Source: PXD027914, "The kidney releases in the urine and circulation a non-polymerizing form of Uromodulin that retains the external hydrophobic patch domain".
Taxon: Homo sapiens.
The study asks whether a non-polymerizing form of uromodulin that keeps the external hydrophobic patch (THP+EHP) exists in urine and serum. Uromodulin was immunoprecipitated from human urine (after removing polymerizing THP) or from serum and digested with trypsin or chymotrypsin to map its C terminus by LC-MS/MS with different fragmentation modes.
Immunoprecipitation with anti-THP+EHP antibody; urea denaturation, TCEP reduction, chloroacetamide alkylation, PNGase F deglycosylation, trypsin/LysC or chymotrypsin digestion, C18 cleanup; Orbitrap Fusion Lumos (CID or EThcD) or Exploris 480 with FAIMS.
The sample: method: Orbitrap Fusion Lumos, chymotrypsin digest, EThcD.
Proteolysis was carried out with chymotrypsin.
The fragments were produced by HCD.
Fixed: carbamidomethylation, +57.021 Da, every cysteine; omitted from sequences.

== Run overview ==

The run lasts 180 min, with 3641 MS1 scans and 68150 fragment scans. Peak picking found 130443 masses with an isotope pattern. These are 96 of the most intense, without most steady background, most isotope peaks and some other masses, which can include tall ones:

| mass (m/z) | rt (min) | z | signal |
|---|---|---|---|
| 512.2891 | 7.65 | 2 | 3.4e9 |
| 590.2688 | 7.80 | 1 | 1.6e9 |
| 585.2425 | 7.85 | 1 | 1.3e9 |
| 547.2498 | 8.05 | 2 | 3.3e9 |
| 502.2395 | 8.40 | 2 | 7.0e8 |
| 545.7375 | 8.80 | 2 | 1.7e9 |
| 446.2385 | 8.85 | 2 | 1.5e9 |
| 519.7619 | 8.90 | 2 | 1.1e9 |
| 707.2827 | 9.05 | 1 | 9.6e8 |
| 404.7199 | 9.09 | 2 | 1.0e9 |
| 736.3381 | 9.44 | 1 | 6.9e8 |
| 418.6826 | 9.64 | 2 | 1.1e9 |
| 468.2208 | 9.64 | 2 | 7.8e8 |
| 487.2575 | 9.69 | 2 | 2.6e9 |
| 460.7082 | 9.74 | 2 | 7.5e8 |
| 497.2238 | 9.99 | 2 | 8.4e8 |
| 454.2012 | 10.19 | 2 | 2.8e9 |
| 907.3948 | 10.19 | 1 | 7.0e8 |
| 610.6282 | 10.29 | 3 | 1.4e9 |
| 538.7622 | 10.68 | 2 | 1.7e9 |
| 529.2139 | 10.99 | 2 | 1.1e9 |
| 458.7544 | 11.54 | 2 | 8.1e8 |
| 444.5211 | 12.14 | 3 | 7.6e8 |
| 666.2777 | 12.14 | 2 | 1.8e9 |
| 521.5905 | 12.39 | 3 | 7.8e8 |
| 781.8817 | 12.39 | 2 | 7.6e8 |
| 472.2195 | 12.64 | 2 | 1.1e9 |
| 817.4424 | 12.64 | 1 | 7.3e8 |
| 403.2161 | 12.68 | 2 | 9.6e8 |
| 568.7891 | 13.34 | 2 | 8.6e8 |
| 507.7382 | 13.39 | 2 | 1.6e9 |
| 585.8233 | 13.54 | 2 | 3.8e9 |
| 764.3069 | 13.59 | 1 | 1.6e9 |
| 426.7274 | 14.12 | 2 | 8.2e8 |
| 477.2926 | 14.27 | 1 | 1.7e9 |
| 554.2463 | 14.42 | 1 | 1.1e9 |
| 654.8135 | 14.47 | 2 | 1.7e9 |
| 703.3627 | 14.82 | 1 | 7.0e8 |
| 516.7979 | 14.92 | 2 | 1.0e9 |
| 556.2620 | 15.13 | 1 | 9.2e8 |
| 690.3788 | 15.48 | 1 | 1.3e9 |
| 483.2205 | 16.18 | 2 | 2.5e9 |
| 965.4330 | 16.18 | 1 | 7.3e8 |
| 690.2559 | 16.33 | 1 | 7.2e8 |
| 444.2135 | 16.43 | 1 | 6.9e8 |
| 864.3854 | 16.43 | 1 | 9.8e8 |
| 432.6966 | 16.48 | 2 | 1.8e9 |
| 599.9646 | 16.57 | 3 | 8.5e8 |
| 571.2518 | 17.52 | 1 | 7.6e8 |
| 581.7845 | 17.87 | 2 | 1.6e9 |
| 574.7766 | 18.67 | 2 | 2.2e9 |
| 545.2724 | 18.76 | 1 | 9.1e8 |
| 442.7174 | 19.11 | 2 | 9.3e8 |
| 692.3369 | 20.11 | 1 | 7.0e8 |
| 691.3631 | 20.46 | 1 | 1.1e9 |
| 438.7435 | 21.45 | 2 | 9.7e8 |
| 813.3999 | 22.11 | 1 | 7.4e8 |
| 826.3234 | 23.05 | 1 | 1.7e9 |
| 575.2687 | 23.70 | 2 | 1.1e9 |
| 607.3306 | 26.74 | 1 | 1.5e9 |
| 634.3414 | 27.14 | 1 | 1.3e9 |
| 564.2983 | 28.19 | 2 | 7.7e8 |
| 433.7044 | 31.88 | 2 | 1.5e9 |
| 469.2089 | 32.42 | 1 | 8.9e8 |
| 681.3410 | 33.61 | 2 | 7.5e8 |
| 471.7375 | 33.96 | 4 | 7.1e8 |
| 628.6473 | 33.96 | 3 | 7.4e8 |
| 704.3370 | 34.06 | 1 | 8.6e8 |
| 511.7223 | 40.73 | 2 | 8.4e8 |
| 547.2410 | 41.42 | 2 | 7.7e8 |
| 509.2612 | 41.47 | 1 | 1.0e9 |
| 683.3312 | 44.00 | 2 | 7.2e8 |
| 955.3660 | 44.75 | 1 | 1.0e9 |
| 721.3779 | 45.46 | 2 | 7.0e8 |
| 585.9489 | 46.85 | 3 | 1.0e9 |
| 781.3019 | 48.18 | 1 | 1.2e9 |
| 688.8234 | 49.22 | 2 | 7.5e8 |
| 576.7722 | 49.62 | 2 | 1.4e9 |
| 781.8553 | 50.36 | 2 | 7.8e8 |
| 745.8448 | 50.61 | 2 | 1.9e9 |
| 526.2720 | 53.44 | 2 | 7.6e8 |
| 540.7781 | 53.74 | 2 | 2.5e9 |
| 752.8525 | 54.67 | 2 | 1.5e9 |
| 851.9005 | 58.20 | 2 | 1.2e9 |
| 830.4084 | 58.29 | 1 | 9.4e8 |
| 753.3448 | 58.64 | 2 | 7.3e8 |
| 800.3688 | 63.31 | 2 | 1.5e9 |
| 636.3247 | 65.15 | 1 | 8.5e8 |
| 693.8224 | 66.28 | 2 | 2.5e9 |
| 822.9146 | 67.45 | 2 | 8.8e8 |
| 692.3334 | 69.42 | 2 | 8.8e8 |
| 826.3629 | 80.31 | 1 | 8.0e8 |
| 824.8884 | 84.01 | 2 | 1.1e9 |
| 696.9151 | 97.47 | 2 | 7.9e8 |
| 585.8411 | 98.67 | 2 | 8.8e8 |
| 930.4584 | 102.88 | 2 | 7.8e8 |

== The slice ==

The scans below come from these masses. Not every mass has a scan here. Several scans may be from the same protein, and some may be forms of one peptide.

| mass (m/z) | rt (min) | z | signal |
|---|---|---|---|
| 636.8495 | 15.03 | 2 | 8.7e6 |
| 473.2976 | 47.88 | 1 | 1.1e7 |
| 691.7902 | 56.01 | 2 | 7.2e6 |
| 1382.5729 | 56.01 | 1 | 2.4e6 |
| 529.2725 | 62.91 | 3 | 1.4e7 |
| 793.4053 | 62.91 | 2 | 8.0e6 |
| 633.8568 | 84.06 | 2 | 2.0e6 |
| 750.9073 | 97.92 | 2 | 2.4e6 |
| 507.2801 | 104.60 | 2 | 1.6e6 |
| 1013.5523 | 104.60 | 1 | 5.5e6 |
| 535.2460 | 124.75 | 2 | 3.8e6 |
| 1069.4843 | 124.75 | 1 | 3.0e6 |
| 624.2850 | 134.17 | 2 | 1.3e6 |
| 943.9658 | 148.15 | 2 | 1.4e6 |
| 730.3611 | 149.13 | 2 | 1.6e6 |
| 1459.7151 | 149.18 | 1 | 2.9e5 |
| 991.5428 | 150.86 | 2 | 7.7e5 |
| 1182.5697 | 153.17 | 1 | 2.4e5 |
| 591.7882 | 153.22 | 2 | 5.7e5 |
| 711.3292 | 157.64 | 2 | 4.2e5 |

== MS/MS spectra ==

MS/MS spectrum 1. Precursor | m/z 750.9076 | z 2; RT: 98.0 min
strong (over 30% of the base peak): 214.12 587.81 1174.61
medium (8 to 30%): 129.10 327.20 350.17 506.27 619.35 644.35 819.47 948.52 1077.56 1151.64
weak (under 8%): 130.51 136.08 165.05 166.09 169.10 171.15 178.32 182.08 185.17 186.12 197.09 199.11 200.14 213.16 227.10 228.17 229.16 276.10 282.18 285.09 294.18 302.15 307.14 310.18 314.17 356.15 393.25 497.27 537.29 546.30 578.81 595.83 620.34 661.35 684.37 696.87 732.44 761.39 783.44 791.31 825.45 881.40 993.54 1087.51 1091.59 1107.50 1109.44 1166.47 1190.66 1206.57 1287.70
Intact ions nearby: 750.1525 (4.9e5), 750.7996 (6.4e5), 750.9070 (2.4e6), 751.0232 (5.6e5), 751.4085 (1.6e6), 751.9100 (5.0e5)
Assignments: 1174.61 is y10; 214.12 is b2; 587.81 is y10²⁺; 948.52 is y8; 819.47 is y7; 1077.56 is y9; 644.35 is y11²⁺; 619.35 is y5; 1151.64 is b10; 327.20 is b3; 506.27 is y4; 350.17 is y3; 227.10 is PE internal; 1287.70 is y11; 136.08 is immonium Y; 169.10 is PA internal; 356.15 is PEE internal; 182.08 is y1; 732.44 is y6; 197.09 is b2-NH3; 199.11 is PE-CO internal; 578.81 is y10-H2O²⁺; 186.12 is a2; 310.18 is b3-NH3
Candidate: VNLPEESLLRPAY 99%
Source protein: Beta-1,4-glucuronyltransferase 1 (B4GAT1, O43505)

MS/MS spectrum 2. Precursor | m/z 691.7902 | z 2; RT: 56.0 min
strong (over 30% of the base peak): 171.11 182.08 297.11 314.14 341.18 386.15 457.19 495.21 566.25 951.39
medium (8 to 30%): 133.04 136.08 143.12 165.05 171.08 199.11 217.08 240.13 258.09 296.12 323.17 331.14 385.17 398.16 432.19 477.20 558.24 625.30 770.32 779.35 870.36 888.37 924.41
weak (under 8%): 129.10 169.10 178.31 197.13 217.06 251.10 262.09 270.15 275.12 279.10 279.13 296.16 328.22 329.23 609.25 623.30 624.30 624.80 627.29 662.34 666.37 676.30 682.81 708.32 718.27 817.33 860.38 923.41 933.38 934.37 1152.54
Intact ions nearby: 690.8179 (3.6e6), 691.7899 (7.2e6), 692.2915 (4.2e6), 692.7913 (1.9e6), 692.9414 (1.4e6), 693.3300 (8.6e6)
Assignments: 495.21 is y4; 457.19 is PCQA internal; 951.39 is y8; 182.08 is y1; 386.15 is PCQ internal; 566.25 is y5; 314.14 is PTN(+0.98) internal; 171.11 is b2; 297.11 is y2; 331.14 is b3; 133.04 is immonium C(cam); 888.37 is b8; 136.08 is immonium Y; 199.11 is TP internal; 258.09 is PC internal; 296.12 is PTN(+0.98)-H2O internal; 143.12 is a2; 870.36 is b8-H2O; 477.20 is y4-H2O; 385.17 is APTN(+0.98) internal; 398.16 is y3; 217.08 is TN(+0.98) internal; 432.19 is b4; 262.09 is CT internal; 817.33 is b7; 933.38 is y8-H2O; 270.15 is APT internal; 279.10 is y2-H2O; 934.37 is y8-NH3; 676.30 is y6-H2O; 860.38 is a8; 169.10 is AP internal
Candidate: GLCTPCQAPTN(+0.98)Y 98%
Source protein: Beta-1,4-glucuronyltransferase 1 (B4GAT1, O43505)

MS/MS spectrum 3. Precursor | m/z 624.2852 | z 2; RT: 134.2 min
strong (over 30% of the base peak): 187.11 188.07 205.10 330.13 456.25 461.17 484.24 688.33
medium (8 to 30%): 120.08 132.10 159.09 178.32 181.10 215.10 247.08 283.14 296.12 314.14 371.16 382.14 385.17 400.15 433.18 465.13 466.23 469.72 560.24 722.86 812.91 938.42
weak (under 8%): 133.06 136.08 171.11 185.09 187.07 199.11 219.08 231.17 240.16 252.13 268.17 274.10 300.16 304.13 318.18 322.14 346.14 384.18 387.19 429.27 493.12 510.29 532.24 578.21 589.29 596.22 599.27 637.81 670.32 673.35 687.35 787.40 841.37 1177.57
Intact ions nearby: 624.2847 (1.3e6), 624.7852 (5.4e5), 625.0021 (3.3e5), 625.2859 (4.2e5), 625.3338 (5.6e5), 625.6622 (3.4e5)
Assignments: 330.13 is b3; 688.33 is y6; 205.10 is y1; 461.17 is b4; 484.24 is PSEGL internal; 187.11 is a2; 371.16 is PSEG internal; 215.10 is b2; 560.24 is b5; 314.14 is PSE internal; 159.09 is immonium W; 433.18 is a4; 296.12 is PSE-H2O internal; 346.14 is VDM internal; 787.40 is y7; 532.24 is a5; 318.18 is y2; 300.16 is EGL internal; 387.19 is SEGL internal; 670.32 is y6-H2O; 274.10 is SEG internal
Candidate: DVDMVPSEGLW 99%
Source protein: Beta-1,4-glucuronyltransferase 1 (B4GAT1, O43505)

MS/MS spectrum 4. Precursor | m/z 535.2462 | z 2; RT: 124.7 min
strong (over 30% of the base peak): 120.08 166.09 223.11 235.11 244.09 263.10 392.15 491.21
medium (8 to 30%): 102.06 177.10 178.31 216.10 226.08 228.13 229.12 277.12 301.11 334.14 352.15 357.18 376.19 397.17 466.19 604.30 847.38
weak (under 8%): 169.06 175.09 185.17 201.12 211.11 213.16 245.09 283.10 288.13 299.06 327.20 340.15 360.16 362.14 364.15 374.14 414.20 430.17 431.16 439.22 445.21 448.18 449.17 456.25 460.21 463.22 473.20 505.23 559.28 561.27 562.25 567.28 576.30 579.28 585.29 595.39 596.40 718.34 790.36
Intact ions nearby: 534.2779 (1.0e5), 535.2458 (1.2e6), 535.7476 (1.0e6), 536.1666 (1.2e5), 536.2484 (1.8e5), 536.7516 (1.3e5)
Assignments: 166.09 is y1; 235.11 is a2; 392.15 is b3; 120.08 is immonium F; 263.10 is b2; 491.21 is b4; 223.11 is y2; 244.09 is NE internal; 466.19 is y4; 228.13 is LN internal; 604.30 is b5; 301.11 is NEG internal; 357.18 is LNE internal; 102.06 is immonium E; 216.10 is NE-CO internal; 334.14 is y3-H2O; 229.12 is EV internal; 226.08 is NE-H2O internal; 376.19 is FEV internal; 277.12 is FE internal; 847.38 is b7; 352.15 is y3; 449.17 is y4-NH3; 448.18 is y4-H2O; 579.28 is y5; 456.25 is EVLN internal; 718.34 is b6; 463.22 is a4; 473.20 is b4-H2O; 327.20 is VLN internal; 201.12 is EV-CO internal; 374.14 is b3-H2O; 414.20 is LNEG internal; 283.10 is NEG-H2O internal; 576.30 is a5; 213.16 is VL internal; 364.15 is a3; 562.25 is y5-NH3; 185.17 is VL-CO internal; 790.36 is y7-NH3; 561.27 is y5-H2O; 211.11 is EV-H2O internal; 245.09 is b2-H2O
Candidate: DFEVLNEGF 99%
Source protein: Beta-1,4-glucuronyltransferase 1 (B4GAT1, O43505)

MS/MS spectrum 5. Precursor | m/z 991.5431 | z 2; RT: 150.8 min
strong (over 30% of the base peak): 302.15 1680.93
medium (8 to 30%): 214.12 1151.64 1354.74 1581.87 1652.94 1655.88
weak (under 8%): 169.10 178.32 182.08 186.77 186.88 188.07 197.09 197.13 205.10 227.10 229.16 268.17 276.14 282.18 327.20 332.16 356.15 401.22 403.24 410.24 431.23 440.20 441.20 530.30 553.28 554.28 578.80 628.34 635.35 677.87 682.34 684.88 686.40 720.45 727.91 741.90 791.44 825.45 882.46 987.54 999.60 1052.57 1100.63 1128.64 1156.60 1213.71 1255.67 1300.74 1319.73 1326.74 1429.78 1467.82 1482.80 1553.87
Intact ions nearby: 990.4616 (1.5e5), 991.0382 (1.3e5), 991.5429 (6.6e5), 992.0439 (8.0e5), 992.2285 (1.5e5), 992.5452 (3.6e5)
Compared with scan 1, the neutral mass is about 481.27 Da heavier. Shared peaks include scan 1's b2, b3 and b10. Moved by the same mass: that scan's y4 to 987.54 (y8 here), y5 to 1100.63 (y9 here), y6 to 1213.71 (y10 here), y7 to 1300.74 (y11 here), y8 to 1429.78 (y12 here).
Assignments: 302.15 is y2; 1680.93 is b15; 1652.94 is a15; 214.12 is b2; 1151.64 is b10; 1581.87 is b14; 1655.88 is y14; 205.10 is y1; 401.22 is y3; 741.90 is b13²⁺; 431.23 is PAYV internal; 530.30 is PAYVV internal; 327.20 is b3; 987.54 is y8; 791.44 is b14²⁺; 1553.87 is a14; 1482.80 is b13; 1100.63 is y9; 169.10 is PA internal; 682.34 is b6; 197.13 is VP internal; 332.16 is PAY internal; 227.10 is PE internal; 1300.74 is y11; 356.15 is PEE internal; 1319.73 is b12; 1213.71 is y10; 197.09 is b2-NH3; 1429.78 is y12; 882.46 is b8
Candidate: VNLPEESLLRPAYVVPW 99%
Source protein: Beta-1,4-glucuronyltransferase 1 (B4GAT1, O43505)

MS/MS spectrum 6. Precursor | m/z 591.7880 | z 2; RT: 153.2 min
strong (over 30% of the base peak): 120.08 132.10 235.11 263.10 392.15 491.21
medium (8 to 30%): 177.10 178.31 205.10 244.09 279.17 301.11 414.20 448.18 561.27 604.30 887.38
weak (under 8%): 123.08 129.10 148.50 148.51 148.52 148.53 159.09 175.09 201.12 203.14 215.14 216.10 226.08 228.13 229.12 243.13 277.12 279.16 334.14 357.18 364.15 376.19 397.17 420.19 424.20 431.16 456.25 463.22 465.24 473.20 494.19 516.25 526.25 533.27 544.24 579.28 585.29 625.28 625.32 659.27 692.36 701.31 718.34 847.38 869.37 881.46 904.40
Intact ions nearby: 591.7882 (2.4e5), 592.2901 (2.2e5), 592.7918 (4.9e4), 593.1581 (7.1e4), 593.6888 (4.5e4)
Against scan 4, this peptide measures about 113.08 Da heavier. Shared peaks include that scan's b2, b3, b4, b5, b6 and b7. Moved by the same mass: that scan's y1 to 279.17 (y2 here), y3 to 465.24 (y4 here), y4 to 579.28 (y5 here), y5 to 692.36 (y6 here).
Assignments: 120.08 is immonium F; 392.15 is b3; 235.11 is a2; 132.10 is y1; 263.10 is b2; 491.21 is b4; 279.17 is y2; 301.11 is NEG internal; 244.09 is NE internal; 604.30 is b5; 177.10 is GF-CO internal; 205.10 is GF internal; 561.27 is y5-H2O; 887.38 is b8-NH3; 448.18 is NEGF internal; 414.20 is LNEG internal; 847.38 is b7; 357.18 is LNE internal; 376.19 is FEV internal; 229.12 is EV internal; 904.40 is b8; 579.28 is y5; 277.12 is FE internal; 463.22 is a4; 228.13 is LN internal; 718.34 is b6; 473.20 is b4-H2O; 465.24 is y4; 456.25 is EVLN internal; 334.14 is EGF internal; 226.08 is NE-H2O internal; 364.15 is a3; 216.10 is NE-CO internal; 201.12 is EV-CO internal; 701.31 is b6-NH3; 692.36 is y6
Candidate: DFEVLNEGFL 99%
Source protein: Beta-1,4-glucuronyltransferase 1 (B4GAT1, O43505)

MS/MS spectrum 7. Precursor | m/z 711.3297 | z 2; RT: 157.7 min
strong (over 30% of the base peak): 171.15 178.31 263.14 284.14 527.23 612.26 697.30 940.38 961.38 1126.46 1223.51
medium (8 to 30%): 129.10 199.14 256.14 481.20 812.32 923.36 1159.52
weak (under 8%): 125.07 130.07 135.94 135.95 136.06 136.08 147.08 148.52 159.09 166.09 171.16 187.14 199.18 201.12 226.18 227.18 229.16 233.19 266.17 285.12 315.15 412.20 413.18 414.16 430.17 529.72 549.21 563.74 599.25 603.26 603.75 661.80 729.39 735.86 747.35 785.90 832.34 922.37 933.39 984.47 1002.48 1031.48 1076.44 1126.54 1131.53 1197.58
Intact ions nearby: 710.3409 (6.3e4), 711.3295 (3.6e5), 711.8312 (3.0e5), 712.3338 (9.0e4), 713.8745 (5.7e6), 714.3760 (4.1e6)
Assignments: 1223.51 is y9; 697.30 is y5; 263.14 is y2; 171.15 is a2; 940.38 is y7; 1126.46 is y8; 527.23 is PWQD internal; 284.14 is PW internal; 1159.52 is b9; 256.14 is PW-CO internal; 199.14 is b2; 812.32 is y6; 923.36 is y7-NH3; 166.09 is y1; 412.20 is PWQ internal; 1131.53 is a9; 159.09 is immonium W; 922.37 is y7-H2O; 430.17 is WQD internal; 414.16 is y3; 315.15 is WQ internal
Candidate: VVPWQDPWEPF plus a sodium ion in place of a proton (+21.982 Da), site not determined 90%
Source protein: Beta-1,4-glucuronyltransferase 1 (B4GAT1, O43505)

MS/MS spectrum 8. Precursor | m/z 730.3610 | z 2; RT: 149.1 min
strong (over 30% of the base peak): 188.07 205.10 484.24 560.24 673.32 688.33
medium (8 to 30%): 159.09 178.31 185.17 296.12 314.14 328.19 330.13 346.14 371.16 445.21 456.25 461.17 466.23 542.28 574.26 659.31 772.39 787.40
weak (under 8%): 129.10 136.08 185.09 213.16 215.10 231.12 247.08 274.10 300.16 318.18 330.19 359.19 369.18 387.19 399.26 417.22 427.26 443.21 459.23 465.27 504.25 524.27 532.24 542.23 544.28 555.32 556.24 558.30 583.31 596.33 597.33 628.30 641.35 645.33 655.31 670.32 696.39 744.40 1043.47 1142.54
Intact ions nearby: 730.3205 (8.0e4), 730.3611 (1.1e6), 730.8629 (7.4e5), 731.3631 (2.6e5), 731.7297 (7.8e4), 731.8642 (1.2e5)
Relative to scan 3, the neutral mass is about 212.15 Da heavier. The peaks in common include scan 3's y1, y2, y6 and y7. Shifted by that mass: scan 3's b2 to 427.26 (b4 here), b3 to 542.28 (b5 here), b4 to 673.32 (b6 here), b5 to 772.39 (b7 here).
Assignments: 688.33 is y6; 205.10 is y1; 484.24 is PSEGL internal; 673.32 is b6; 371.16 is PSEG internal; 346.14 is VDM internal; 772.39 is b7; 445.21 is VDMV internal; 328.19 is b3; 461.17 is DVDM internal; 542.28 is b5; 787.40 is y7; 185.17 is a2; 159.09 is immonium W; 314.14 is PSE internal; 296.12 is PSE-H2O internal; 330.13 is DVD internal; 213.16 is b2; 318.18 is y2; 443.21 is IDVD internal; 427.26 is b4; 645.33 is a6; 247.08 is DM internal; 670.32 is y6-H2O; 1142.54 is b11; 185.09 is PS internal; 274.10 is SEG internal; 655.31 is b6-H2O; 300.16 is EGL internal; 524.27 is b5-H2O; 387.19 is SEGL internal; 399.26 is a4; 744.40 is a7; 504.25 is y4; 215.10 is DV internal; 231.12 is MV internal
Candidate: VIDVDMVPSEGLW 99%
Source protein: Beta-1,4-glucuronyltransferase 1 (B4GAT1, O43505)

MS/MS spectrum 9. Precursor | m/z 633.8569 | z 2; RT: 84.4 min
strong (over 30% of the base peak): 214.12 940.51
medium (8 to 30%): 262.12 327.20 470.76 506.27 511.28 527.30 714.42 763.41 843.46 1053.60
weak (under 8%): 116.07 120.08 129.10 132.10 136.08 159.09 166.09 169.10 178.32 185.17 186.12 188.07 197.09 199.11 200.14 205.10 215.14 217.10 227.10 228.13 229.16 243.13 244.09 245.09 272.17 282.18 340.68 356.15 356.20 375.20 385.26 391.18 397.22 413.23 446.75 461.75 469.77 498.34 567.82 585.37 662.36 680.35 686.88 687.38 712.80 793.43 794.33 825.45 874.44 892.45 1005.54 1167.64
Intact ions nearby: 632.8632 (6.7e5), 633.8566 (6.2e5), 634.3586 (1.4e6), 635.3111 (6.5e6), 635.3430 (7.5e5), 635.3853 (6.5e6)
Relative to scan 1, this peptide measures about 234.10 Da lighter. Shared peaks include that scan's b2 and b3. Moved by the same mass: that scan's y3 to 116.07 (y1 here), y4 to 272.17 (y2 here), y5 to 385.26 (y3 here), y6 to 498.34 (y4 here), y7 to 585.37 (y5 here).
Assignments: 940.51 is y8; 214.12 is b2; 470.76 is y8²⁺; 843.46 is y7; 1053.60 is y9; 327.20 is b3; 527.30 is y9²⁺; 714.42 is y6; 825.45 is y7-H2O; 585.37 is y5; 197.09 is b2-NH3; 272.17 is y2; 227.10 is PE internal; 200.14 is NL-CO internal; 413.23 is y7-H2O²⁺; 228.13 is NL internal; 186.12 is a2; 199.11 is PE-CO internal; 567.82 is b10-NH3²⁺; 116.07 is y1; 356.15 is PEE internal; 385.26 is y3; 1167.64 is y10; 498.34 is y4; 461.75 is y8-H2O²⁺
Candidate: VNLPEESLLRP 99%
Source protein: Beta-1,4-glucuronyltransferase 1 (B4GAT1, O43505)

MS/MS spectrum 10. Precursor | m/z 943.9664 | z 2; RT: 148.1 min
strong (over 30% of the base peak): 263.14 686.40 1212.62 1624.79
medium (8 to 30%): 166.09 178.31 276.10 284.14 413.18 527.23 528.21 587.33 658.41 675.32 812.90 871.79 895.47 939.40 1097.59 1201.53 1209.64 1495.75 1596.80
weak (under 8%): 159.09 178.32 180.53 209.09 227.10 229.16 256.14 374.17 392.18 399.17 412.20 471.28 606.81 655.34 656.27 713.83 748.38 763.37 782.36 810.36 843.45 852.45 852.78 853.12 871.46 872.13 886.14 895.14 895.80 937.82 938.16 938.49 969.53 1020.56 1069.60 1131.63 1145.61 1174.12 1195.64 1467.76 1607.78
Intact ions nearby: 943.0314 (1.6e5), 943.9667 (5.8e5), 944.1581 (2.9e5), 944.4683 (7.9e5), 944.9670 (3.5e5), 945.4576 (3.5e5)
Compared with scan 7, the neutral mass is about 465.27 Da heavier. The peaks in common include that scan's y1 and y2. Shifted by that mass: scan 7's b9 to 1624.79 (b13 here).
Assignments: 263.14 is y2; 1624.79 is b13; 1212.62 is b10; 686.40 is b6; 1097.59 is b9; 413.18 is PWE internal; 527.23 is PWQD internal; 658.41 is a6; 1495.75 is b12; 1596.80 is a13; 284.14 is PW internal; 1201.53 is y9; 166.09 is y1; 675.32 is y5; 812.90 is b13²⁺; 528.21 is DPWE internal; 587.33 is b5; 655.34 is b11²⁺; 969.53 is b8; 412.20 is PWQ internal; 256.14 is PW-CO internal; 1467.76 is a12; 159.09 is immonium W; 392.18 is y3; 227.10 is EP internal; 1069.60 is a9; 810.36 is PWQDPW internal; 374.17 is y3-H2O; 606.81 is b10²⁺; 399.17 is DPW internal; 1607.78 is b13-NH3; 748.38 is b12²⁺; 209.09 is EP-H2O internal
Candidate: RPAYVVPWQDPWEPF 99%
Source protein: Beta-1,4-glucuronyltransferase 1 (B4GAT1, O43505)

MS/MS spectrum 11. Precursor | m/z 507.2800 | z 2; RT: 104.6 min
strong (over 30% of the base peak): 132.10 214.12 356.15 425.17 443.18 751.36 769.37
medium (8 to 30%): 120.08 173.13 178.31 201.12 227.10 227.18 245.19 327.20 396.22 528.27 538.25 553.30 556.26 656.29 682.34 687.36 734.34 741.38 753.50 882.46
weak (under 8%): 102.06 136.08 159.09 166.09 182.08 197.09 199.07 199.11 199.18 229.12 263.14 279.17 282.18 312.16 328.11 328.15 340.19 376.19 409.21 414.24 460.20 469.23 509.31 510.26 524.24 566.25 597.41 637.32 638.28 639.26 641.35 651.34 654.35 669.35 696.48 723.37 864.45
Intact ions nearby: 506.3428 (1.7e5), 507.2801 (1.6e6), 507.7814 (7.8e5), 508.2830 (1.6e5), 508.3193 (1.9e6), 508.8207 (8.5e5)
Relative to scan 9, the neutral mass is about 253.15 Da lighter. Recurring here: scan 9's b2 and b3. Moved by the same mass: that scan's y3 to 132.10 (y1 here), y4 to 245.19 (y2 here), y8 to 687.36 (y6 here).
Assignments: 132.10 is y1; 356.15 is PEE internal; 214.12 is b2; 769.37 is b7; 443.18 is PEES internal; 751.36 is b7-H2O; 245.19 is y2; 327.20 is b3; 556.26 is PEESL internal; 682.34 is b6; 687.36 is y6; 741.38 is a7; 882.46 is b8; 553.30 is b5; 227.18 is y2-H2O; 197.09 is b2-NH3; 864.45 is b8-H2O; 669.35 is y6-H2O; 469.23 is LPEE internal; 340.19 is LPE internal; 102.06 is immonium E; 654.35 is a6
Candidate: VNLPEESLL 99%
Source protein: Beta-1,4-glucuronyltransferase 1 (B4GAT1, O43505)

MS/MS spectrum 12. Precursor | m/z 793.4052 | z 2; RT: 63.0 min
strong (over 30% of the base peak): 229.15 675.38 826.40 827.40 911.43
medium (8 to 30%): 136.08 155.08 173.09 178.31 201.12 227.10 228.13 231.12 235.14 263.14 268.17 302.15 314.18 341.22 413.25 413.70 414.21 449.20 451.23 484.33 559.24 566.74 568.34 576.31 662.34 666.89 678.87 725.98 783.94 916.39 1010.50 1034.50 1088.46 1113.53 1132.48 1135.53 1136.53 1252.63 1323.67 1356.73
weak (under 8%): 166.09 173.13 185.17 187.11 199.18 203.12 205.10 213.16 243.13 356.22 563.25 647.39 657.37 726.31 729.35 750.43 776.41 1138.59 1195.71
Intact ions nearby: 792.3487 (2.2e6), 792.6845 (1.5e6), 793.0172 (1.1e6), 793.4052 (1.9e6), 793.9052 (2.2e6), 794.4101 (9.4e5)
Assignments: 911.43 is y7; 675.38 is b7; 451.23 is y3; 1010.50 is y8; 1323.67 is y12; 235.14 is a2; 263.14 is b2; 662.34 is y12²⁺; 576.31 is b6; 136.08 is immonium Y; 1252.63 is y11; 314.18 is AGGK internal; 228.13 is VAG internal; 657.37 is b7-H2O; 166.09 is y1; 647.39 is a7; 1138.59 is y9
Candidate: YVAGGKVPTFDERF 99%
Source protein: Beta-1,4-glucuronyltransferase 1 (B4GAT1, O43505)

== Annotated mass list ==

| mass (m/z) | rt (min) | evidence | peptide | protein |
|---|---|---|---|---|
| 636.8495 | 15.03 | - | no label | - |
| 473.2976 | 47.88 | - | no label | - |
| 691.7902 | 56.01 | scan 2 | GLCTPCQAPTN(+0.98)Y | B4GAT1 |
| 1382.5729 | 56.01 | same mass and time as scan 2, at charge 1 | GLCTPCQAPTN(+0.98)Y | B4GAT1 |
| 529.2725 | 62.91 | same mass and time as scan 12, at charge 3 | YVAGGKVPTFDERF | B4GAT1 |
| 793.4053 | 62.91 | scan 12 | YVAGGKVPTFDERF | B4GAT1 |
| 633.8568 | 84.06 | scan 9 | VNLPEESLLRP | B4GAT1 |
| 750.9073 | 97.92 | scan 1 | VNLPEESLLRPAY | B4GAT1 |
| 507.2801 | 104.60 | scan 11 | VNLPEESLL | B4GAT1 |
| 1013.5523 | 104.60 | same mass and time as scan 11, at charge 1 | VNLPEESLL | B4GAT1 |
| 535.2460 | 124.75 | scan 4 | DFEVLNEGF | B4GAT1 |
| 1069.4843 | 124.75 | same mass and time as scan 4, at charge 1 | DFEVLNEGF | B4GAT1 |
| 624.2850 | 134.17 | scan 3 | DVDMVPSEGLW | B4GAT1 |
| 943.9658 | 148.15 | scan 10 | RPAYVVPWQDPWEPF | B4GAT1 |
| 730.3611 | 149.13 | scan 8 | VIDVDMVPSEGLW | B4GAT1 |
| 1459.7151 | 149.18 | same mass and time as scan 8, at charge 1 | VIDVDMVPSEGLW | B4GAT1 |
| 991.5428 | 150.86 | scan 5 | VNLPEESLLRPAYVVPW | B4GAT1 |
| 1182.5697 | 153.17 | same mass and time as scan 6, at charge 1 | DFEVLNEGFL | B4GAT1 |
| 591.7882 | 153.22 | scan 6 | DFEVLNEGFL | B4GAT1 |
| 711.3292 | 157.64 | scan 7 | VVPWQDPWEPF + a sodium ion in place of a proton (+21.982 Da) (site open) | B4GAT1 |

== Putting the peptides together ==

- Scans 1, 2, 3, 4, 5, 6, 7, 8, 9, 10, 11 and 12: 12 peptides of Beta-1,4-glucuronyltransferase 1 (B4GAT1, O43505). These scans cover residues 225-237, 290-301, 305-342 and 362-371 of its 415 residues.